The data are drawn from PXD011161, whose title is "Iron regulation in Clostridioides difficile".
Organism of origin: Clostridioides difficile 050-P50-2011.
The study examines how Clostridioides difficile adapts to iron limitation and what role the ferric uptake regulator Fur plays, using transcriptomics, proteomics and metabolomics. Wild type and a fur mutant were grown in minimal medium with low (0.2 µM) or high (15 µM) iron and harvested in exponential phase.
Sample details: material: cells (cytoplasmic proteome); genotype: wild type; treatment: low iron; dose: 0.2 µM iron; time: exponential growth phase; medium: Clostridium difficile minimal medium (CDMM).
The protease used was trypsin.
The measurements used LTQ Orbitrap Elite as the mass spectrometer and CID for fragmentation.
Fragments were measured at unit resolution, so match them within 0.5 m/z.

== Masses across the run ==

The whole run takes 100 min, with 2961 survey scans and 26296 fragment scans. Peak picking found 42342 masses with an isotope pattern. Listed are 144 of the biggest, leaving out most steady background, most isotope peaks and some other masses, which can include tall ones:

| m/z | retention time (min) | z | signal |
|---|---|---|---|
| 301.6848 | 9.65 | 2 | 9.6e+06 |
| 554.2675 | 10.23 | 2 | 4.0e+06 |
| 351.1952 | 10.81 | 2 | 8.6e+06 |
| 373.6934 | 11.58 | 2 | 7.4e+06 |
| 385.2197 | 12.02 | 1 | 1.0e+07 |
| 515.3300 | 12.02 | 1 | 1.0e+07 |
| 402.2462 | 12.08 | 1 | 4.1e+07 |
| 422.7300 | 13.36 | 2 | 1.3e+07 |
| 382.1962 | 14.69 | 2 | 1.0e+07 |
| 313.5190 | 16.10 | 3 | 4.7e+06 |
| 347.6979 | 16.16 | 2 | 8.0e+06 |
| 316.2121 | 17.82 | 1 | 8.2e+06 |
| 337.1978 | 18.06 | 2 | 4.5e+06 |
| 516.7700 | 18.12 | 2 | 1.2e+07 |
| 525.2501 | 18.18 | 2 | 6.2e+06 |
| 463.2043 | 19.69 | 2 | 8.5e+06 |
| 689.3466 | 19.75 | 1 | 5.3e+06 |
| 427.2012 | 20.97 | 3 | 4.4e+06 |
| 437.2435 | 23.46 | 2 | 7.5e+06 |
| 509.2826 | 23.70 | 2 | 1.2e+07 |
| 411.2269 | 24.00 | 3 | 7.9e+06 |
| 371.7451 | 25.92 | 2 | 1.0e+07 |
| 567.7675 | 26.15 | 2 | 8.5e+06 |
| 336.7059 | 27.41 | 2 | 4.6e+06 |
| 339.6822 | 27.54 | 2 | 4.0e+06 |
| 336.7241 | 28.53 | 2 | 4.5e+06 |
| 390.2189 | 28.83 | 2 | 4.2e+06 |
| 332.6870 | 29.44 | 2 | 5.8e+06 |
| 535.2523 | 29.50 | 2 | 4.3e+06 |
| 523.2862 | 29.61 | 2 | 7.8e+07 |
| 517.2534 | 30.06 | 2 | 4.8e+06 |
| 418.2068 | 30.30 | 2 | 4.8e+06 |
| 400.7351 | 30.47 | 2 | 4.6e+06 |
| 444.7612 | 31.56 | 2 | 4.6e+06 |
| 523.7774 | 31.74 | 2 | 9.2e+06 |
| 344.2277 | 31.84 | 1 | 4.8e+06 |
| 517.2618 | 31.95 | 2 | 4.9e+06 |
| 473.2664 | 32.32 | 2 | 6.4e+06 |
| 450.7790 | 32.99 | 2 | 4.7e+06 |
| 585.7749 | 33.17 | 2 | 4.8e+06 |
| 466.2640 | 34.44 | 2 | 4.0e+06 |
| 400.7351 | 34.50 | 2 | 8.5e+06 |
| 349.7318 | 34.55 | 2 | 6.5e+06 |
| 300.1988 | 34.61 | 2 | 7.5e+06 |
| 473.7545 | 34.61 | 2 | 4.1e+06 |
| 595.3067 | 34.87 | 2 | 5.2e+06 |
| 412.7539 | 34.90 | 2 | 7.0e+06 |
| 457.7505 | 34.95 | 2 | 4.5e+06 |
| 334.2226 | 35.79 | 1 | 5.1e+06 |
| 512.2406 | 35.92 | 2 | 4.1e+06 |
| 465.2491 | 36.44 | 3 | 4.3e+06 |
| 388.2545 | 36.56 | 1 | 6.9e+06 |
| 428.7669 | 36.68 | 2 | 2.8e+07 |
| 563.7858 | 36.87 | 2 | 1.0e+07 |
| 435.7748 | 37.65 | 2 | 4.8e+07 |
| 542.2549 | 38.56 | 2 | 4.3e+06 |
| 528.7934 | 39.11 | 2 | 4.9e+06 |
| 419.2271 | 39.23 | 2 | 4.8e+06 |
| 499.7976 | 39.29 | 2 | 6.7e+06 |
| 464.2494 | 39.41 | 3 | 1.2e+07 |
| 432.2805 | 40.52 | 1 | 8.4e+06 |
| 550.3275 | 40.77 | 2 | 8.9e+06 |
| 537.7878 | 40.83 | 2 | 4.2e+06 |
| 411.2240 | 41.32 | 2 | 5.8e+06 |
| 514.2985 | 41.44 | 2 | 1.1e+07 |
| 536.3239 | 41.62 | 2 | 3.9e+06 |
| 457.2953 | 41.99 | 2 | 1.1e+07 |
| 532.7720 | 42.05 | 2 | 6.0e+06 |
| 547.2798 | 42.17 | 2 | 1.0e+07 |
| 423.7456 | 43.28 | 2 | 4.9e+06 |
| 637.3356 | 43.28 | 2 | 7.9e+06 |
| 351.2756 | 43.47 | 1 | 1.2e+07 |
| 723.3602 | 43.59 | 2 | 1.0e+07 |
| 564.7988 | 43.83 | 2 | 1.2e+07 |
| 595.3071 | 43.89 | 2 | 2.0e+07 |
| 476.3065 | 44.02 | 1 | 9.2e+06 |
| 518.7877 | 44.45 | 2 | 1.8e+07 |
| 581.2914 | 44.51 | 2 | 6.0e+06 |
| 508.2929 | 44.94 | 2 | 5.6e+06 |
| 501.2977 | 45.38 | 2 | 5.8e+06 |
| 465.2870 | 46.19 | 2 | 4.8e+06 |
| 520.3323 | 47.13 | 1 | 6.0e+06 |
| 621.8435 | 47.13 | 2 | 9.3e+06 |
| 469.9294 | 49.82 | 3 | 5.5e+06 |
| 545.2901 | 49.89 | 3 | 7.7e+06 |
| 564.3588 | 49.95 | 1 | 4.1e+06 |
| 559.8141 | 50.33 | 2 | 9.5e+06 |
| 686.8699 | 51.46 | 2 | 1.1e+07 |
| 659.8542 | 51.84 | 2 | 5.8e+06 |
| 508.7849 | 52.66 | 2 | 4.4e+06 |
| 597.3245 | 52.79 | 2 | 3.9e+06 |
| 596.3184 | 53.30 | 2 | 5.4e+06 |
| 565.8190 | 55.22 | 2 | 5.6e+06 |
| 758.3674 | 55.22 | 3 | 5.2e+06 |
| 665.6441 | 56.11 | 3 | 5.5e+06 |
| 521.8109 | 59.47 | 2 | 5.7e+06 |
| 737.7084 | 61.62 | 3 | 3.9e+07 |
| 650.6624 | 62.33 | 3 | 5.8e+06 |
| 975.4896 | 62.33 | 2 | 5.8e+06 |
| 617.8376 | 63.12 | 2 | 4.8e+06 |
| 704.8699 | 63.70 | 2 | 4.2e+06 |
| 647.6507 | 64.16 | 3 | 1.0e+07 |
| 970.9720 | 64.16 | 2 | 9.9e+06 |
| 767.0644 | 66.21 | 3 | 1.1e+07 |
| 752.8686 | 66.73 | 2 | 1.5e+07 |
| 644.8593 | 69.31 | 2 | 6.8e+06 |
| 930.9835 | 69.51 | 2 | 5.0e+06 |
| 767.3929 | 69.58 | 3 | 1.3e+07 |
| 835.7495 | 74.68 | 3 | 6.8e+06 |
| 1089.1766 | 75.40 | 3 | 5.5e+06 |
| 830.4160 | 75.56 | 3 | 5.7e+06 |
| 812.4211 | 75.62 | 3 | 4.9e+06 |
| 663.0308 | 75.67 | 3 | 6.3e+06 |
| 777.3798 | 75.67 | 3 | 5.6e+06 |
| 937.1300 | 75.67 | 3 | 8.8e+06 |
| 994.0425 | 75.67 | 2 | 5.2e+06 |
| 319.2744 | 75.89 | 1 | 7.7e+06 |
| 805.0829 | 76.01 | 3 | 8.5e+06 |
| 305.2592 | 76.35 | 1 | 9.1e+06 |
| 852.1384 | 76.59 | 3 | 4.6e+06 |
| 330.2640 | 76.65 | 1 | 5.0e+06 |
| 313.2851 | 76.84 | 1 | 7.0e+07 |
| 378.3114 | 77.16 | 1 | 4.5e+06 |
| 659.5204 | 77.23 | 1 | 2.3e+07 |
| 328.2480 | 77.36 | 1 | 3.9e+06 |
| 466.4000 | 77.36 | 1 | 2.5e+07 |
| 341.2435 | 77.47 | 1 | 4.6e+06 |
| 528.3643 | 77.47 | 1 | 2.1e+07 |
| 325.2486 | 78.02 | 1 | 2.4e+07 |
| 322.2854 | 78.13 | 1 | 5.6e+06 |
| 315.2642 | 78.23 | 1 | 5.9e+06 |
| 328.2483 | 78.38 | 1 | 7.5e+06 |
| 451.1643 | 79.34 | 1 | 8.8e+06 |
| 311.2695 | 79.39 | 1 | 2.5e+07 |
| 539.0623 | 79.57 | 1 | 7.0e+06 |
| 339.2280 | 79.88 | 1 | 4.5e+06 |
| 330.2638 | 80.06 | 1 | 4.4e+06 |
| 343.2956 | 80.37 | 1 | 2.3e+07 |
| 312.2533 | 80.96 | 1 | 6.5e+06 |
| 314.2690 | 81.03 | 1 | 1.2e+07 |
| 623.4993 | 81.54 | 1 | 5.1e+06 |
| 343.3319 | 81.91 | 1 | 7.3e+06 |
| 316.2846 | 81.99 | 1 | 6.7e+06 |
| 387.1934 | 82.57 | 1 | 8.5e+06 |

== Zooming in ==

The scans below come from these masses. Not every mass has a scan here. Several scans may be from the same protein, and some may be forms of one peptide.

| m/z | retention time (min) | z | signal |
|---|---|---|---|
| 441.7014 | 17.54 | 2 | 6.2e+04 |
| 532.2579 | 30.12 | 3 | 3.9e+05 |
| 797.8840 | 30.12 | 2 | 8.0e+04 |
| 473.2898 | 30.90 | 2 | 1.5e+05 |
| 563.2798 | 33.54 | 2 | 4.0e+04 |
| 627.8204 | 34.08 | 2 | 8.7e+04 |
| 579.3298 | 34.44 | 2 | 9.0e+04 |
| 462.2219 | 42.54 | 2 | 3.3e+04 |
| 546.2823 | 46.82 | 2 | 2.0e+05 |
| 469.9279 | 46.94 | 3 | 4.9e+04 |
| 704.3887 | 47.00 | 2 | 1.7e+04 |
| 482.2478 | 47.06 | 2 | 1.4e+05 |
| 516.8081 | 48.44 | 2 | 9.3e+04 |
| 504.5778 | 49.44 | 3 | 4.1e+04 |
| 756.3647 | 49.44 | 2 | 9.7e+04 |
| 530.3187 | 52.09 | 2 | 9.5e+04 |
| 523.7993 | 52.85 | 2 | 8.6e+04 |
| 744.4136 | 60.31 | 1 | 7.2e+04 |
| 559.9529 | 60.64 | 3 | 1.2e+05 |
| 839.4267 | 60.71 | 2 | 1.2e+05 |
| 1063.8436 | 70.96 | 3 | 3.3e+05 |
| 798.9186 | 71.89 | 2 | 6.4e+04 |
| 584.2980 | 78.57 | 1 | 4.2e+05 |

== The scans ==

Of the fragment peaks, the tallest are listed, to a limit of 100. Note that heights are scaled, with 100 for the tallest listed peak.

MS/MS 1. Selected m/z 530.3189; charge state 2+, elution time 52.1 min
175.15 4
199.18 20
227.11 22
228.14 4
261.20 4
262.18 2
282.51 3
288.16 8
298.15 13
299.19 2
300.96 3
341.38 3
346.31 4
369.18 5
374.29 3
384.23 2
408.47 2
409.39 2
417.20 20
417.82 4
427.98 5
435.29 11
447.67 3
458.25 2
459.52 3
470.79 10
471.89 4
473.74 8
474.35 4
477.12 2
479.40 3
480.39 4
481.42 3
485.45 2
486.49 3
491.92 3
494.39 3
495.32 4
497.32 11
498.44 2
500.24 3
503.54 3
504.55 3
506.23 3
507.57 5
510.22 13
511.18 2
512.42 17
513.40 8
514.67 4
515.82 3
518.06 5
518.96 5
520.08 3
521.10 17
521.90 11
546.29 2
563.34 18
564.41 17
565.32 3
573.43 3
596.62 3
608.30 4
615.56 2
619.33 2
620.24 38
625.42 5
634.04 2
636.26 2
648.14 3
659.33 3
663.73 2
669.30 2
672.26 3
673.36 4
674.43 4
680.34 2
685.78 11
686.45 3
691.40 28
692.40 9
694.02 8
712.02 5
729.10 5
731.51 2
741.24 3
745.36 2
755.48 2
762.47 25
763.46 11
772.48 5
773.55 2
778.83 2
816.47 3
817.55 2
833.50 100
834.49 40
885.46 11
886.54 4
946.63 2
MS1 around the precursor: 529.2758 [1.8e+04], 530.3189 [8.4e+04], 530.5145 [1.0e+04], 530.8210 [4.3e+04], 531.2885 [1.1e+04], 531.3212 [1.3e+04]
Peak assignments:
- 175.15: y1
- 288.16: y2
- 435.29: y3
- 563.34: y4
- 691.40: y5
- 762.47: y6
- 833.50: y7
- 946.63: y8
- 473.74: y8^2+
- 227.11: b2
- 298.15: b3
- 369.18: b4
- 497.32: b5
- 625.42: b6
- 772.48: b7
- 885.46: b8
- 546.29: y4-NH3
- 745.36: y6-NH3
- 816.47: y7-NH3
- 479.40: b5-H2O
- 608.30: b6-NH3
- 755.48: b7-NH3
- 199.18: a2
- 417.20: y7^2+ or y3-H2O
- 498.44: b5 13C
- 692.40: y5 13C
- 763.46: y6 13C
- 773.55: b7 13C
- 817.55: y7-NH3 13C
- 834.49: y7 13C
- 886.54: b8 13C
Likeliest peptide: LLAAQQFIR
Confidence in the match: 99%
Source protein: Helicase (BN1095_1230021, A0A031W9T3)

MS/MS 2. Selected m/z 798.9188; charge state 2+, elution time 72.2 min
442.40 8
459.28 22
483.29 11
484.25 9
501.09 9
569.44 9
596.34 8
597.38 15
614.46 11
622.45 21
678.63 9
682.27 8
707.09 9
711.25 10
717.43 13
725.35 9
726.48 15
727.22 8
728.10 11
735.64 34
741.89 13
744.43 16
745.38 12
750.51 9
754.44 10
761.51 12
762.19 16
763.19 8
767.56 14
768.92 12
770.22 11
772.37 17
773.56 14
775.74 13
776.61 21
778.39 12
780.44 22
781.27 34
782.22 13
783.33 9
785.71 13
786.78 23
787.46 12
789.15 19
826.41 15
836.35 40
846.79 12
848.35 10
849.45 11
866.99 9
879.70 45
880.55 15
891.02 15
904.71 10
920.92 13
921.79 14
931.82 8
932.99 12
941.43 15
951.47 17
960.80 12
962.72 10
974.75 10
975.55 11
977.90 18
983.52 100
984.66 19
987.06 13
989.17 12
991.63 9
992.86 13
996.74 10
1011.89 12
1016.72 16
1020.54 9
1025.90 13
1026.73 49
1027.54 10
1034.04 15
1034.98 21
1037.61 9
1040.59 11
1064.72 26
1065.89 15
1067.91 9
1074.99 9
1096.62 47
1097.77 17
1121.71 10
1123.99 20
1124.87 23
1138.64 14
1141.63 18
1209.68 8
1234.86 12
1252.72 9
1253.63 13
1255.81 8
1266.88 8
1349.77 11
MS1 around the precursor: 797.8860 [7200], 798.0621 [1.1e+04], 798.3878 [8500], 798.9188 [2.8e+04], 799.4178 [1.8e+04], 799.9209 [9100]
Peak assignments:
- 459.28: y4
- 622.45: y5
- 735.64: y6
- 836.35: y7
- 983.52: y8
- 1096.62: y9
- 1209.68: y10
- 1266.88: y11
- 501.09: b5
- 614.46: b6
- 761.51: b7
- 975.55: b9
- 1138.64: b10
- 1252.72: b11
- 1349.77: b12
- 596.34: b6-H2O
- 597.38: b6-NH3
- 984.66: y8 13C
- 1097.77: y9 13C
Likeliest peptide: SNEGLIFTLYNPTK
Confidence in the match: 99%
Source protein: Helicase (BN1095_1230021, A0A031W9T3)

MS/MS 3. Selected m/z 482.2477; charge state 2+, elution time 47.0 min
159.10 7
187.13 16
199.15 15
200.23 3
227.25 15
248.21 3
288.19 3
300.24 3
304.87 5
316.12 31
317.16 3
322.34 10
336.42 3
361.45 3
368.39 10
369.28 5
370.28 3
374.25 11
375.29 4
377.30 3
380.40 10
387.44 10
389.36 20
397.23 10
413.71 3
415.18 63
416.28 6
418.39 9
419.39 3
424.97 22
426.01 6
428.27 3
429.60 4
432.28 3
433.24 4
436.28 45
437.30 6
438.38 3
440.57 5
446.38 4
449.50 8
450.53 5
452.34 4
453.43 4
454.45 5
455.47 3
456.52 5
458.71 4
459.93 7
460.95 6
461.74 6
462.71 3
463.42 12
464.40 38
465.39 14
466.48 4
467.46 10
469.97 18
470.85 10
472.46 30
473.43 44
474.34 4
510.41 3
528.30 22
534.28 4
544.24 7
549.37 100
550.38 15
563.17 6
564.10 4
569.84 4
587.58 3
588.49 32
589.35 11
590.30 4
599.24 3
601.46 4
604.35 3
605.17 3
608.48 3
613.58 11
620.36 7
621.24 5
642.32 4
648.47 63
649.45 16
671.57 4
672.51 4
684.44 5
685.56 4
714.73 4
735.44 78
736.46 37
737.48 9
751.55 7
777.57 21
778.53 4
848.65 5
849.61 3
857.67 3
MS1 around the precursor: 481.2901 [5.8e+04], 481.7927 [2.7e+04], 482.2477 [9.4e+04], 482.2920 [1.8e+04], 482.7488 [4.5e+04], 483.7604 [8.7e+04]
Peak assignments:
- 322.34: y2
- 436.28: y3
- 549.37: y4
- 648.47: y5
- 777.57: y6
- 389.36: y6^2+
- 424.97: y7^2+
- 187.13: b2
- 316.12: b3
- 415.18: b4
- 528.30: b5
- 642.32: b6
- 380.40: y6-H2O^2+
- 397.23: b4-H2O
- 159.10: a2
- 288.19: a3
- 473.43: p-H2O^2+
- 416.28: b4 13C
- 437.30: y3 13C
- 550.38: y4 13C
- 649.45: y5 13C
- 778.53: y6 13C
Likeliest peptide: DAEVINFR
Confidence in the match: 99%
Source protein: Helicase (BN1095_1230021, A0A031W9T3)

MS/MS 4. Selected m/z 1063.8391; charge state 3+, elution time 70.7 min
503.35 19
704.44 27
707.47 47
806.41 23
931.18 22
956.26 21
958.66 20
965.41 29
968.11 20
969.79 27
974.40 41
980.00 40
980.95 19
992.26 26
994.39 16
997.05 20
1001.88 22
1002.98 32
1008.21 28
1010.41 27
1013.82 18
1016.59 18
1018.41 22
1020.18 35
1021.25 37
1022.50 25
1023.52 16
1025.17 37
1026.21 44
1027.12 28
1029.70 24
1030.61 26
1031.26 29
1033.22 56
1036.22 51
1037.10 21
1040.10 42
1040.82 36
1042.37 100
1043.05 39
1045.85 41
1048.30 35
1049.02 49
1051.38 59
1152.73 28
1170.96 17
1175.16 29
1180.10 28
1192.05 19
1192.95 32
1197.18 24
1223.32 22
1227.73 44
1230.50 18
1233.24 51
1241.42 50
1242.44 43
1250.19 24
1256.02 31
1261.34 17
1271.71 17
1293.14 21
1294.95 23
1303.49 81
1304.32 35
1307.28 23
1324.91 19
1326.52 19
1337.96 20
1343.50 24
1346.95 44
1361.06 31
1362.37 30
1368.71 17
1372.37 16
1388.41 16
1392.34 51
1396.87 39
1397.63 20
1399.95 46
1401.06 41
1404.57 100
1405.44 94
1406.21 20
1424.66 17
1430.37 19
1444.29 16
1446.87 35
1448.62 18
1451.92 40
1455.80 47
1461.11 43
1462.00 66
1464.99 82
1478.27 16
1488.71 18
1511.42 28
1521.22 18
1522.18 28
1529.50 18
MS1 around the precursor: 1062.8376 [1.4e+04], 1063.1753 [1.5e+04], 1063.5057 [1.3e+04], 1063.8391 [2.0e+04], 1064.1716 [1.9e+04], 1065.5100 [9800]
Peak assignments: no assignments
Likeliest peptide: unassigned

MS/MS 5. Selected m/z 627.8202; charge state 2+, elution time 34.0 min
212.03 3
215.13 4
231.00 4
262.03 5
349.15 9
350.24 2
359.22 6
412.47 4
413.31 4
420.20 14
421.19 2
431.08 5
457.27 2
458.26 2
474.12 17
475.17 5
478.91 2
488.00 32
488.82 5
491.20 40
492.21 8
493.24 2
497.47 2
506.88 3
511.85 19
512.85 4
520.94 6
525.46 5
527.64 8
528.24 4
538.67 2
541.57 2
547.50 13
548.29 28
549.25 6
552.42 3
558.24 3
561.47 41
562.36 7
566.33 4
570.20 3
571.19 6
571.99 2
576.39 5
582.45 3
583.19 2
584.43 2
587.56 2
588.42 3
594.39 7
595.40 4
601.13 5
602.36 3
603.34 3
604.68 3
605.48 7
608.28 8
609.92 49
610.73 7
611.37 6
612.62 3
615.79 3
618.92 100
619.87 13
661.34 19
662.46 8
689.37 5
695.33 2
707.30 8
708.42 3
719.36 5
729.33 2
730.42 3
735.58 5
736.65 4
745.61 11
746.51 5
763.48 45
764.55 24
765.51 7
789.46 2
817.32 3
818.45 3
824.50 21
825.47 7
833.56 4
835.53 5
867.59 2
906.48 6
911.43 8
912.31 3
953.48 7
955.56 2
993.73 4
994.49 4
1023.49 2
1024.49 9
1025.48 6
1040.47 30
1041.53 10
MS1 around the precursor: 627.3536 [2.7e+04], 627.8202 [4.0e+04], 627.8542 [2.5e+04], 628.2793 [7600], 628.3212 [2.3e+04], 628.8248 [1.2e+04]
Peak assignments:
- 349.15: y3
- 420.20: y4
- 548.29: y5
- 661.34: y6
- 824.50: y7
- 953.48: y8
- 1040.47: y9
- 215.13: b2
- 707.30: b6
- 906.48: b8
- 1023.49: y9-NH3
- 511.85: y9-H2O^2+
- 689.37: b6-H2O
- 618.92: p-H2O^2+
- 350.24: y3 13C
- 421.19: y4 13C
- 549.25: y5 13C
- 662.46: y6 13C
- 708.42: b6 13C
- 825.47: y7 13C
- 1041.53: y9 13C
Likeliest peptide: LTSEYIQASSR
Confidence in the match: 99%
Source protein: Helicase (BN1095_1230021, A0A031W9T3)

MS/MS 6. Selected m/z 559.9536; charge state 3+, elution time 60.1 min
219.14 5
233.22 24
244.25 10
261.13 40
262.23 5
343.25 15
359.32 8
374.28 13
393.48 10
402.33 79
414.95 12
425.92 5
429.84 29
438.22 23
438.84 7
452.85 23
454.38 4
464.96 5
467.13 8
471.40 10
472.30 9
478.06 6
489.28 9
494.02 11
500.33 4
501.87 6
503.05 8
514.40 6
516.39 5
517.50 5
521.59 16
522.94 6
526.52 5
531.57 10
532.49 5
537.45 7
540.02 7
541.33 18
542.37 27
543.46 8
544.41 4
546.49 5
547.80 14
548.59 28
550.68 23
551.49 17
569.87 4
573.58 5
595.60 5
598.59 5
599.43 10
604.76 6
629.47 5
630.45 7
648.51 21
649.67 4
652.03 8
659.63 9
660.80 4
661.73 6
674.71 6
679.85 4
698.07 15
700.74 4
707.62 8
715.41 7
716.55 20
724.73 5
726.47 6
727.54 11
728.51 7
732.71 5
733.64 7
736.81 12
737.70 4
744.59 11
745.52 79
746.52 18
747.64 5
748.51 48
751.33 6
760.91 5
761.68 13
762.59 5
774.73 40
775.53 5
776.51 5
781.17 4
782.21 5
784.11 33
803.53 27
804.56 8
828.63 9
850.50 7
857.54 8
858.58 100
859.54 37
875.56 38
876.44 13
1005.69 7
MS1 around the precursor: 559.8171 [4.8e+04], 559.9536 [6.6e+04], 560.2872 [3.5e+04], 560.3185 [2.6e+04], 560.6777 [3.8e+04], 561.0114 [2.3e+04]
Peak assignments:
- 343.25: y3
- 803.53: y7
- 402.33: y7^2+
- 452.85: y8^2+
- 652.03: y12^2+
- 716.55: y13^2+
- 774.73: b7
- 875.56: b8
- 438.22: b8^2+
- 454.38: y4-H2O
- 541.33: y5-H2O
- 542.37: y5-NH3
- 857.54: b8-H2O
- 659.63: b12-H2O^2+
- 543.46: y5-NH3 13C
- 775.53: b7 13C
- 804.56: y7 13C
- 876.44: b8 13C
Likeliest peptide: FVEPTSITPFSEPAR
Confidence in the match: 99%
Source protein: Helicase (BN1095_1230021, A0A031W9T3)

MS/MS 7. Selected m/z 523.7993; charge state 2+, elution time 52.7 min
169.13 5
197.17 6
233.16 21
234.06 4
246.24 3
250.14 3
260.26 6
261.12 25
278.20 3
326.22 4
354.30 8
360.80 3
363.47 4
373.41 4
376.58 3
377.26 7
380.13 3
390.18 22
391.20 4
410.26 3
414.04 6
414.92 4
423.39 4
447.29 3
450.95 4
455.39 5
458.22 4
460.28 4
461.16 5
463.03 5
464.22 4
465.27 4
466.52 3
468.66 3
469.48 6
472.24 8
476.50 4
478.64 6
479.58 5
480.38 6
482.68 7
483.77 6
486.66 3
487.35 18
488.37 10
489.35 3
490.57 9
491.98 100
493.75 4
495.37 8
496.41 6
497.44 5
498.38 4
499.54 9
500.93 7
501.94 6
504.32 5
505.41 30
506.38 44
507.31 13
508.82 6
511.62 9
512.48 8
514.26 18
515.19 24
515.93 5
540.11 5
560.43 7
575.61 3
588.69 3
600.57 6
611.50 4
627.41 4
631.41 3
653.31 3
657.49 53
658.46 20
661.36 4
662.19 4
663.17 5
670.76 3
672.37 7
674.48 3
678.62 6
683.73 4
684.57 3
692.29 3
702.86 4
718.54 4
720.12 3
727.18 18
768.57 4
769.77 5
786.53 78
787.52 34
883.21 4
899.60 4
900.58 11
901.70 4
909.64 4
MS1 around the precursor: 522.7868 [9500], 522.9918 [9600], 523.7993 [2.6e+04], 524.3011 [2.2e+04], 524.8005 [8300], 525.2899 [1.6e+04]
Peak assignments:
- 260.26: y2
- 373.41: y3
- 487.35: y4
- 657.49: y6
- 786.53: y7
- 899.60: y8
- 261.12: b2
- 390.18: b3
- 447.29: b4
- 900.58: b8
- 233.16: a2
- 391.20: b3 13C
- 658.46: y6 13C
- 901.70: b8 13C
Likeliest peptide: M[+15.9949]LEGINLIK
Confidence in the match: 99%
Source protein: Helicase (BN1095_1230021, A0A031W9T3)

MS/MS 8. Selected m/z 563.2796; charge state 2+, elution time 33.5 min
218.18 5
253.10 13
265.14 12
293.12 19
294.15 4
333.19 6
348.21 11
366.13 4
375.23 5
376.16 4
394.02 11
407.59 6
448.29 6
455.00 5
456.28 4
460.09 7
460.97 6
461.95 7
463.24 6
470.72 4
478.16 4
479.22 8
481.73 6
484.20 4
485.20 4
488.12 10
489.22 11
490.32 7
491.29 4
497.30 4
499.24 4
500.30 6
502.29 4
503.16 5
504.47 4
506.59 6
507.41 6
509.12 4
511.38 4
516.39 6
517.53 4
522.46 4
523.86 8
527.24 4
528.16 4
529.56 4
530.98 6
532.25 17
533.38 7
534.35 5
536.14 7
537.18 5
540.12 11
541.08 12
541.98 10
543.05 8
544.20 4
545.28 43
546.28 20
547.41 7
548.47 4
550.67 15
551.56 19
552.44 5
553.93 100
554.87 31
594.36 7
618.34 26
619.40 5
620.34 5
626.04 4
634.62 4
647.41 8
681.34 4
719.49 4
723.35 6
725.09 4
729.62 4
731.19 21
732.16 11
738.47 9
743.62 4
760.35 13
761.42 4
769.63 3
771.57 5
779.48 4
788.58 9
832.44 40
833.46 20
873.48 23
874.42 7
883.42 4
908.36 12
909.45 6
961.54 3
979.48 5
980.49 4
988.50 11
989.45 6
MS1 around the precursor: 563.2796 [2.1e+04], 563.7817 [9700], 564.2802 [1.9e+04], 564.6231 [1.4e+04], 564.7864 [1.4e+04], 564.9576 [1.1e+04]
Peak assignments:
- 218.18: y2
- 532.25: y5
- 647.41: y6
- 760.35: y7
- 873.48: y8
- 988.50: y9
- 253.10: b2
- 366.13: b3
- 479.22: b4
- 594.36: b5
- 908.36: b8
- 979.48: b9
- 348.21: b3-H2O
- 553.93: p-H2O^2+
- 533.38: y5 13C
- 874.42: y8 13C
- 909.45: b8 13C
- 989.45: y9 13C
Likeliest peptide: HDLLDNAEAK
Confidence in the match: 99%
Source protein: Helicase (BN1095_1230021, A0A031W9T3)

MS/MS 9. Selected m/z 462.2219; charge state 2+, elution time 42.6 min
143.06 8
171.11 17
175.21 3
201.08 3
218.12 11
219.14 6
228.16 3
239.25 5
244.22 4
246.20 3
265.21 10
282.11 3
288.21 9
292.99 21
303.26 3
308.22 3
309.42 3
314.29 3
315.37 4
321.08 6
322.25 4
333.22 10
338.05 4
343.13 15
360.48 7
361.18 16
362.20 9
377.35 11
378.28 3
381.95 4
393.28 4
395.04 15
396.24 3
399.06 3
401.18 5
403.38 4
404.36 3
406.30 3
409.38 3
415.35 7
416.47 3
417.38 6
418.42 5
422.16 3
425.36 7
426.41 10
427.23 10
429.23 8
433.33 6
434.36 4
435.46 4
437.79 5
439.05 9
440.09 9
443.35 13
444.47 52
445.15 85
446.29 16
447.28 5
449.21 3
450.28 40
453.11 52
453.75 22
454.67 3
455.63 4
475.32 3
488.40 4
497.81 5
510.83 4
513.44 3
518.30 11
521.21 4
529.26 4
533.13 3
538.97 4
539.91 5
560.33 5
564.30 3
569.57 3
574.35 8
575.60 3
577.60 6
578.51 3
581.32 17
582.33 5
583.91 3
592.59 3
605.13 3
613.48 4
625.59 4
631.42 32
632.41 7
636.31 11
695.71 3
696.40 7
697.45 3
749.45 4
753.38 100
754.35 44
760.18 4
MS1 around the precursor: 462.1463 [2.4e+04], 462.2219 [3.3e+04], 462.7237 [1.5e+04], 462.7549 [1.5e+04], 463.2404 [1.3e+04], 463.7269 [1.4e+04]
Peak assignments:
- 175.21: y1
- 581.32: y4
- 696.40: y5
- 753.38: y6
- 377.35: y6^2+
- 171.11: b2
- 228.16: b3
- 343.13: b4
- 529.26: b5
- 564.30: y4-NH3
- 453.11: p-H2O^2+
- 582.33: y4 13C
- 697.45: y5 13C
- 754.35: y6 13C
Likeliest peptide: AVGDWGYR
Confidence in the match: 99%
Source protein: Helicase (BN1095_1230021, A0A031W9T3)

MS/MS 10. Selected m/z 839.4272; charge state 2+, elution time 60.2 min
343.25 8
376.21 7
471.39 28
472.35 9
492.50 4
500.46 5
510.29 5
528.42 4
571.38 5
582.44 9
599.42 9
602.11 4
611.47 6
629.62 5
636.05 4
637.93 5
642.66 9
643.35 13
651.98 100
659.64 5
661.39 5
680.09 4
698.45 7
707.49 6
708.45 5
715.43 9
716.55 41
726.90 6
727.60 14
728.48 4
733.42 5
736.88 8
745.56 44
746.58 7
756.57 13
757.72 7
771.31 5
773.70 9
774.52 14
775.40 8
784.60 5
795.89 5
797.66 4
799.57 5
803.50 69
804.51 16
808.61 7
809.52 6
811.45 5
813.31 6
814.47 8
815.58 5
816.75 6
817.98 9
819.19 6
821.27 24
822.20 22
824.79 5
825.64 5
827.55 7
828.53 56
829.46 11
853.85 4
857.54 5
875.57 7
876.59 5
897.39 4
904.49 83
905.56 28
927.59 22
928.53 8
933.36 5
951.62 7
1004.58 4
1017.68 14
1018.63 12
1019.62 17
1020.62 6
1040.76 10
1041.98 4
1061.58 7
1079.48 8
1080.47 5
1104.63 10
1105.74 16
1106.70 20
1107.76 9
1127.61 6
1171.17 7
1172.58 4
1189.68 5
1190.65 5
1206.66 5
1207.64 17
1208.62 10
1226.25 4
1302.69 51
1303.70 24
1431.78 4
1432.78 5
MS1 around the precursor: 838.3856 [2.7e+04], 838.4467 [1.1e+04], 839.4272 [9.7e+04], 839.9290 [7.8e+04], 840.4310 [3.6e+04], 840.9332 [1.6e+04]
Same neutral mass as scan 6, at another charge and at about the same time. The peaks in common include that scan's b7, b8, y3, y7, y12^2+ and y13^2+.
Peak assignments:
- 343.25: y3
- 472.35: y4
- 803.50: y7
- 904.49: y8
- 1017.68: y9
- 1104.63: y10
- 1302.69: y12
- 651.98: y12^2+
- 1431.78: y13
- 716.55: y13^2+
- 376.21: b3
- 661.39: b6
- 774.52: b7
- 875.57: b8
- 1206.66: b11
- 1432.78: b13
- 643.35: b6-H2O
- 857.54: b8-H2O
- 775.40: b7 13C
- 804.51: y7 13C
- 876.59: b8 13C
- 905.56: y8 13C
- 1018.63: y9 13C
- 1303.70: y12 13C
Likeliest peptide: FVEPTSITPFSEPAR
Confidence in the match: 99%
Source protein: Helicase (BN1095_1230021, A0A031W9T3)

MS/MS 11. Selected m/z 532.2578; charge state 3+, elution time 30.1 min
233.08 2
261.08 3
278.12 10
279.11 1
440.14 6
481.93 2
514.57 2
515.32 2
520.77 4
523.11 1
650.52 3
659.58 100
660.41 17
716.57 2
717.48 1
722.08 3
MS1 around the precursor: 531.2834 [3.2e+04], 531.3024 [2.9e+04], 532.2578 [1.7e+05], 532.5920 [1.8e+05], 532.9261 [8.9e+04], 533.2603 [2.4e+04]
Peak assignments:
- 659.58: y12^2+
- 440.14: y12^3+
- 278.12: b2
- 650.52: y12-H2O^2+
- 261.08: b2-NH3
Likeliest peptide: YNPEEDKATGTLEK
Confidence in the match: 90%
Source protein: Membrane protein (SAMEA1710456_00339, A0AAX3GVM6)

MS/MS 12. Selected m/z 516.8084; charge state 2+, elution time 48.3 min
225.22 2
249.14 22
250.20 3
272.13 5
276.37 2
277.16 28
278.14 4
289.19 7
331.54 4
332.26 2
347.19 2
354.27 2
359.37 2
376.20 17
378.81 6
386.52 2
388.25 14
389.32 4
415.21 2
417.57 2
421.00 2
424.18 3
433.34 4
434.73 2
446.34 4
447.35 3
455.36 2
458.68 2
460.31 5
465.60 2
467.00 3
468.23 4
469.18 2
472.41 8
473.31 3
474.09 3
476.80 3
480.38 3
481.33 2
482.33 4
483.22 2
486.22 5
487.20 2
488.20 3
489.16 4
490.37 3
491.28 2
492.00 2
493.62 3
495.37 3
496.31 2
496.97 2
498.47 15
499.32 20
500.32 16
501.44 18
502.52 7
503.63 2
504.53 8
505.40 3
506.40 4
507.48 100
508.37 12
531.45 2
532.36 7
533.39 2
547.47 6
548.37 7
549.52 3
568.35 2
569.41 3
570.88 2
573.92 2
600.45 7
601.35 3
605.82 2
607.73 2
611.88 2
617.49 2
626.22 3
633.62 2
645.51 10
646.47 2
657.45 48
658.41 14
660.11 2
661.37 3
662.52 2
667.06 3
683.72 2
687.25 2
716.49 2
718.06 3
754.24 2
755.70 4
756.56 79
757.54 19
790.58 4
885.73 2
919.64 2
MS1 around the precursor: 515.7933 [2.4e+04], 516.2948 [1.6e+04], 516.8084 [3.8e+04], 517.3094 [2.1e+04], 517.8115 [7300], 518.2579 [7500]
Peak assignments:
- 388.25: y4
- 501.44: y5
- 600.45: y6
- 657.45: y7
- 756.56: y8
- 277.16: b2
- 376.20: b3
- 433.34: b4
- 532.36: b5
- 645.51: b6
- 249.14: a2
- 507.48: p-H2O^2+
- 389.32: y4 13C
- 502.52: y5 13C
- 533.39: b5 13C
- 601.35: y6 13C
- 646.47: b6 13C
- 658.41: y7 13C
- 757.54: y8 13C
Likeliest peptide: LYVGVIPSGK
Confidence in the match: 99%
Source protein: Helicase (BN1095_1230021, A0A031W9T3)

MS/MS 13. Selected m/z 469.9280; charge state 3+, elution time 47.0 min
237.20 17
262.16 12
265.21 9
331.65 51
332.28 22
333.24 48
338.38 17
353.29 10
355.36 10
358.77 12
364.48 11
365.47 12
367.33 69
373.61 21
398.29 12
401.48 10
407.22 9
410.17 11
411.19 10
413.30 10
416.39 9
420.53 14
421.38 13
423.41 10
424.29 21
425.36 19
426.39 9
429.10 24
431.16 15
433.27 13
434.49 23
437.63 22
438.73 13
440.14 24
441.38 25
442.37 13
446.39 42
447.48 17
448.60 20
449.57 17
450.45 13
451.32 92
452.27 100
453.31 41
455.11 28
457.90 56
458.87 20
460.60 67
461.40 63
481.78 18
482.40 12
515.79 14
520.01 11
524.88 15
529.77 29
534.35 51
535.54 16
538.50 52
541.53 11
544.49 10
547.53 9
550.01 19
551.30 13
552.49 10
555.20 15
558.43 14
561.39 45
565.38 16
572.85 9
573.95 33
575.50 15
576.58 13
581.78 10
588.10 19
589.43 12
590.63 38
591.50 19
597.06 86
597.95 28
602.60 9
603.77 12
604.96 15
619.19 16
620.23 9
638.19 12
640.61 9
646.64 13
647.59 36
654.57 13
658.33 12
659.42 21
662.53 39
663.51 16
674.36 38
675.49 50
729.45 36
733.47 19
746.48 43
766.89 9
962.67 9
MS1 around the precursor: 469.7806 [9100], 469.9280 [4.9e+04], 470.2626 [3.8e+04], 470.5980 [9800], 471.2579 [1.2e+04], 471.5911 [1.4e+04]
Peak assignments:
- 262.16: y2
- 333.24: y3
- 446.39: y4
- 561.39: y5
- 675.49: y6
- 338.38: y6^2+
- 746.48: y7
- 534.35: b5
- 662.53: b6
- 331.65: b6^2+
- 733.47: b7
- 367.33: b7^2+
- 424.29: b8^2+
- 962.67: b9
- 538.50: b10^2+
- 573.95: b11^2+
- 447.48: y4 13C
- 535.54: b5 13C
- 663.51: b6 13C
Likeliest peptide: HILGLQANDLASR
Confidence in the match: 99%
Source protein: Helicase (BN1095_1230021, A0A031W9T3)

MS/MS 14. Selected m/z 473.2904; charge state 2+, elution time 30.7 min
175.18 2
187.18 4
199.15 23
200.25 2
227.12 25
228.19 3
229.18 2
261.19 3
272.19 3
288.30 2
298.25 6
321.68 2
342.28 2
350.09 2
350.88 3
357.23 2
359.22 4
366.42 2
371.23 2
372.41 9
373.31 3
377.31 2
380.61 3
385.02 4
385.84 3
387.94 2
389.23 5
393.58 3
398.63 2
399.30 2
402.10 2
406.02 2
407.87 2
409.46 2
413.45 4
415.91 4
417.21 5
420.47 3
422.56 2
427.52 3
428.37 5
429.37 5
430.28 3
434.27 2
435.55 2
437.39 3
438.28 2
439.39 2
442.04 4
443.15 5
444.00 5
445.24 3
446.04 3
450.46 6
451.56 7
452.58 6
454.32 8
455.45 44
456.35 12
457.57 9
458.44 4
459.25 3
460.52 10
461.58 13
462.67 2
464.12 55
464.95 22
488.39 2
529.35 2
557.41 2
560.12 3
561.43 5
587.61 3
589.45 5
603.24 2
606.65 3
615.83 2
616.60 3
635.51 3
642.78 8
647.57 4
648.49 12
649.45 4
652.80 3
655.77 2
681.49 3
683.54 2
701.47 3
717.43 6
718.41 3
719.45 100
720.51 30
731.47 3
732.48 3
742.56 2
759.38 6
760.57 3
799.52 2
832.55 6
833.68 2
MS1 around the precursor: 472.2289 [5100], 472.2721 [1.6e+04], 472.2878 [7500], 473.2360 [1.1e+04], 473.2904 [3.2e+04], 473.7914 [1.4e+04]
Peak assignments:
- 175.18: y1
- 288.30: y2
- 389.23: y3
- 460.52: y4
- 561.43: y5
- 648.49: y6
- 719.45: y7
- 832.55: y8
- 227.12: b2
- 298.25: b3
- 557.41: b6
- 372.41: y3-NH3
- 199.15: a2
- 464.12: p-H2O^2+
- 373.31: y3-NH3 13C
- 649.45: y6 13C
- 720.51: y7 13C
- 833.68: y8 13C
Likeliest peptide: IIASTATIR
Confidence in the match: 99%
Source protein: Helicase (BN1095_1230021, A0A031W9T3)

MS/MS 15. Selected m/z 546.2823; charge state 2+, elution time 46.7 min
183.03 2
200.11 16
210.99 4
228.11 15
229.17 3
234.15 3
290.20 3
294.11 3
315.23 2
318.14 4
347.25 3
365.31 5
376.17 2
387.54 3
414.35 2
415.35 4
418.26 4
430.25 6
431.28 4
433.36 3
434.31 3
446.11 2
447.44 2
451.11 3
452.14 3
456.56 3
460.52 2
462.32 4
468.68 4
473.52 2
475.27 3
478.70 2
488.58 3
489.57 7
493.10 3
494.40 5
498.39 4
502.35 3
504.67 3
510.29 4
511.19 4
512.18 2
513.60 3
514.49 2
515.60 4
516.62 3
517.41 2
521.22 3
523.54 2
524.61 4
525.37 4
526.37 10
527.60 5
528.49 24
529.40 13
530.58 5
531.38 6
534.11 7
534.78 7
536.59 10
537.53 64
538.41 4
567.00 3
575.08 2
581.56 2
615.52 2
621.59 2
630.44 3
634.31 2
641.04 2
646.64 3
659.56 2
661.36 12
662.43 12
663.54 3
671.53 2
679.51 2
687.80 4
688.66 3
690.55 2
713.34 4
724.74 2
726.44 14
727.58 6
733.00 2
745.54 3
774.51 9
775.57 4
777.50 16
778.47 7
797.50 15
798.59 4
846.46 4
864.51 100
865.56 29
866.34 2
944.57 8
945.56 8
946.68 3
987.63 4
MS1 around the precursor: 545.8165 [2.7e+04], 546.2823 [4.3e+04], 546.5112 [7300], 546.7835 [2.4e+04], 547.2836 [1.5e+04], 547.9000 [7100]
Peak assignments:
- 234.15: y2
- 347.25: y3
- 462.32: y4
- 662.43: y6
- 777.50: y7
- 864.51: y8
- 228.11: b2
- 315.23: b3
- 430.25: b4
- 630.44: b6
- 531.38: y5-H2O
- 846.46: y8-H2O
- 525.37: b5-H2O
- 526.37: b5-NH3
- 200.11: a2
- 537.53: p-H2O^2+
- 663.54: y6 13C
- 778.47: y7 13C
- 865.56: y8 13C
Likeliest peptide: NLSDISDLSK
Confidence in the match: 99%
Source protein: Helicase (BN1095_1230021, A0A031W9T3)

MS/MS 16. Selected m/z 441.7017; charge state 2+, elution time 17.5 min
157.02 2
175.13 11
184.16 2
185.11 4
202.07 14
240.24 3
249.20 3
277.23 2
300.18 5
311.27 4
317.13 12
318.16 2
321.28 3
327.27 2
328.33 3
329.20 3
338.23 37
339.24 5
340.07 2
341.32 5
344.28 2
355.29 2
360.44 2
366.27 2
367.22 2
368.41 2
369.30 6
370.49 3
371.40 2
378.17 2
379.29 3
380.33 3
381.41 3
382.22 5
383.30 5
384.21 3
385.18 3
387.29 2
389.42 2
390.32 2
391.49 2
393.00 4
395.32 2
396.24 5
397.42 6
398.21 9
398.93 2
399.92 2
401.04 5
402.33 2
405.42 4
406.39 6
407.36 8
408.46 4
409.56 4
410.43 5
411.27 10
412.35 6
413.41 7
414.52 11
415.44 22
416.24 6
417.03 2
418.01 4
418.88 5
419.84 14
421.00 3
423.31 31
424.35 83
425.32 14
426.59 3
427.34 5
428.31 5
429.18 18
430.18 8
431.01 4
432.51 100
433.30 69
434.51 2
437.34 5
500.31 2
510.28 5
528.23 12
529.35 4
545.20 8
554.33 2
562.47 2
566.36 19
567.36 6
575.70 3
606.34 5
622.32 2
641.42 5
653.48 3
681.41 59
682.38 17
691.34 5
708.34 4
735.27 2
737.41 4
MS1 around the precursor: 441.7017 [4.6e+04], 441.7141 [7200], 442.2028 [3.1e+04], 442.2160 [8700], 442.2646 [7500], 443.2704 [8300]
Peak assignments:
- 175.13: y1
- 338.23: y2
- 437.34: y3
- 566.36: y4
- 681.41: y5
- 398.21: y6^2+
- 202.07: b2
- 317.13: b3
- 545.20: b5
- 708.34: b6
- 184.16: b2-H2O
- 185.11: b2-NH3
- 300.18: b3-NH3
- 429.18: b4-NH3
- 528.23: b5-NH3
- 432.51: p-H2O^2+
- 529.35: b5-NH3 13C
- 567.36: y4 13C
- 682.38: y5 13C
Likeliest peptide: SNDEVYR
Confidence in the match: 99%
Source protein: Helicase (BN1095_1230021, A0A031W9T3)

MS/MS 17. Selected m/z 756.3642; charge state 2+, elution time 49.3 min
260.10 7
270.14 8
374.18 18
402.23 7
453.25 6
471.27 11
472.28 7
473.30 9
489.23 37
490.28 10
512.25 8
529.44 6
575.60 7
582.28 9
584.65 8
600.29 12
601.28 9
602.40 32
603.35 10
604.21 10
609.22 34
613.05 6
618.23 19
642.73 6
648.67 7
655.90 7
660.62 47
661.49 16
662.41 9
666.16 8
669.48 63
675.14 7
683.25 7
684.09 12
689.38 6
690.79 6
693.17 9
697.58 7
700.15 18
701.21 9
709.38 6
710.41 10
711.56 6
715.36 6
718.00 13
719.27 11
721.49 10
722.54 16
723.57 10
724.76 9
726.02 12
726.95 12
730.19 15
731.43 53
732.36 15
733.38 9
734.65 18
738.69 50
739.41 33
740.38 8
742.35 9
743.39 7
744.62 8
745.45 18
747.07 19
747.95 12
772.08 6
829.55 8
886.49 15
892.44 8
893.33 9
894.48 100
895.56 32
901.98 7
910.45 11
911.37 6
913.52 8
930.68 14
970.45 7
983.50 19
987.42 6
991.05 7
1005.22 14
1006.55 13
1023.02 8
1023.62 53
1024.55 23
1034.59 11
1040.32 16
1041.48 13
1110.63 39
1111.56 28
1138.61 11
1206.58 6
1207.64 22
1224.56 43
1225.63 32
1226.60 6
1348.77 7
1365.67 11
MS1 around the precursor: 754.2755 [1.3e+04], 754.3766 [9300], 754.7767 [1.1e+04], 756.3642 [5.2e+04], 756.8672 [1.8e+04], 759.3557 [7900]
Peak assignments:
- 602.40: y5
- 731.43: y6
- 894.48: y7
- 1023.62: y8
- 512.25: y8^2+
- 1110.63: y9
- 1224.56: y10
- 613.05: y10^2+
- 669.48: y11^2+
- 402.23: b4
- 618.23: b6
- 910.45: b8
- 1138.61: b10
- 1365.67: b12
- 1206.58: y10-H2O
- 1207.64: y10-NH3
- 270.14: b3-H2O
- 600.29: b6-H2O
- 892.44: b8-H2O
- 893.33: b8-NH3
- 1348.77: b12-NH3
- 374.18: y3 or a4
- 471.27: b5-H2O or y4-H2O
- 489.23: y4 or b5
- 1006.55: b9-NH3 or y8-NH3
- 603.35: y5 13C
- 732.36: y6 13C
- 895.56: y7 13C
- 911.37: b8 13C
- 1024.55: y8 13C
- 1111.56: y9 13C
- 1225.63: y10 13C
Likeliest peptide: SSINSEYELDNLK
Confidence in the match: 99%
Source protein: Helicase (BN1095_1230021, A0A031W9T3)

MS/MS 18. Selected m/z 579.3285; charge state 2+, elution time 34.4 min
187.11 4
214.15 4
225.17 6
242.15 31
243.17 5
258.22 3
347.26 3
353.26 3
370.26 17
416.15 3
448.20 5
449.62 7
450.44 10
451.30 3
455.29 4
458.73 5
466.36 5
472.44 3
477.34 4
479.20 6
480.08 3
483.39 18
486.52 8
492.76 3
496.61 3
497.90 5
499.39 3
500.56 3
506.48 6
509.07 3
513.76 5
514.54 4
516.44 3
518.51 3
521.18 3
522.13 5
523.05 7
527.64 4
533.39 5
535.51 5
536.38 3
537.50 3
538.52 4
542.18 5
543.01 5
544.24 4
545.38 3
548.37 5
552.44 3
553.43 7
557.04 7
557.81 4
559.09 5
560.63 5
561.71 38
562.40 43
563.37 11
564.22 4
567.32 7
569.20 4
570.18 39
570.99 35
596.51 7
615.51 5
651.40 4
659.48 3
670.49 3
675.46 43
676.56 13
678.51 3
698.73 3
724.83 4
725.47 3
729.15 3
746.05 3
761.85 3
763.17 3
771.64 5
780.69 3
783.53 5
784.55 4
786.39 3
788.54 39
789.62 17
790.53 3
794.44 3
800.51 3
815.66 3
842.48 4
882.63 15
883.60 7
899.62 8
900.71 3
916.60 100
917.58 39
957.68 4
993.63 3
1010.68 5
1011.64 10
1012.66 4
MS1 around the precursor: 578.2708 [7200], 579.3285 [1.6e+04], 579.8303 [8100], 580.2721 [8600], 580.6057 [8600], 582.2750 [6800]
Peak assignments:
- 347.26: y3
- 562.40: y5
- 675.46: y6
- 788.54: y7
- 916.60: y8
- 242.15: b2
- 370.26: b3
- 483.39: b4
- 596.51: b5
- 882.63: b8
- 1011.64: b9
- 258.22: y2-H2O
- 225.17: b2-NH3
- 353.26: b3-NH3
- 466.36: b4-NH3
- 993.63: b9-H2O
- 570.18: p-H2O^2+
- 563.37: y5 13C
- 676.56: y6 13C
- 789.62: y7 13C
- 883.60: b8 13C
- 917.58: y8 13C
- 1012.66: b9 13C
Likeliest peptide: LQQIINTAEK
Confidence in the match: 99%
Source protein: Ribonuclease J (rnj, Q18BF6)

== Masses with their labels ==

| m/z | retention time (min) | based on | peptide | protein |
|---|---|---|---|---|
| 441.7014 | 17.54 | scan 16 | SNDEVYR | Helicase (A0A031W9T3) |
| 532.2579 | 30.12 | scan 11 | YNPEEDKATGTLEK | Membrane protein (A0AAX3GVM6) |
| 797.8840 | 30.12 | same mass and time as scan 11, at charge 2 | YNPEEDKATGTLEK | Membrane protein (A0AAX3GVM6) |
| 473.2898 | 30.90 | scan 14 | IIASTATIR | Helicase (A0A031W9T3) |
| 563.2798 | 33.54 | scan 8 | HDLLDNAEAK | Helicase (A0A031W9T3) |
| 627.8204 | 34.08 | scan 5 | LTSEYIQASSR | Helicase (A0A031W9T3) |
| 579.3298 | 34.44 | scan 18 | LQQIINTAEK | rnj |
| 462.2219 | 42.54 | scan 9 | AVGDWGYR | Helicase (A0A031W9T3) |
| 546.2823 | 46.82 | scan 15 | NLSDISDLSK | Helicase (A0A031W9T3) |
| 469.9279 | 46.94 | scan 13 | HILGLQANDLASR | Helicase (A0A031W9T3) |
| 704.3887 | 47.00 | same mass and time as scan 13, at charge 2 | HILGLQANDLASR | Helicase (A0A031W9T3) |
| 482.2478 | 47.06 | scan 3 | DAEVINFR | Helicase (A0A031W9T3) |
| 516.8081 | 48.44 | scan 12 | LYVGVIPSGK | Helicase (A0A031W9T3) |
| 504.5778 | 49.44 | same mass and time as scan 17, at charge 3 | SSINSEYELDNLK | Helicase (A0A031W9T3) |
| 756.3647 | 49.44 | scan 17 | SSINSEYELDNLK | Helicase (A0A031W9T3) |
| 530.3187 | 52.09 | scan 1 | LLAAQQFIR | Helicase (A0A031W9T3) |
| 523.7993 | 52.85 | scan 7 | M[+15.9949]LEGINLIK | Helicase (A0A031W9T3) |
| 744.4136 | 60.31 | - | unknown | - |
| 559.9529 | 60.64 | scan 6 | FVEPTSITPFSEPAR | Helicase (A0A031W9T3) |
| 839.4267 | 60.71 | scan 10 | FVEPTSITPFSEPAR | Helicase (A0A031W9T3) |
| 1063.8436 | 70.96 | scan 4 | unknown | - |
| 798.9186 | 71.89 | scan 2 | SNEGLIFTLYNPTK | Helicase (A0A031W9T3) |
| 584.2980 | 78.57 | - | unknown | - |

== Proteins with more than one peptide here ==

- Scans 1, 2, 3, 5, 6, 7, 8, 9, 10, 12, 13, 14, 15, 16 and 17: 14 peptides of Helicase (BN1095_1230021, A0A031W9T3). These scans cover residues 103-110, 168-177, 359-368, 418-433, 547-555, 613-625, 654-661, 771-779, 821-830, 969-979, 983-996, 1016-1030 and 1044-1056 of its 1175 residues.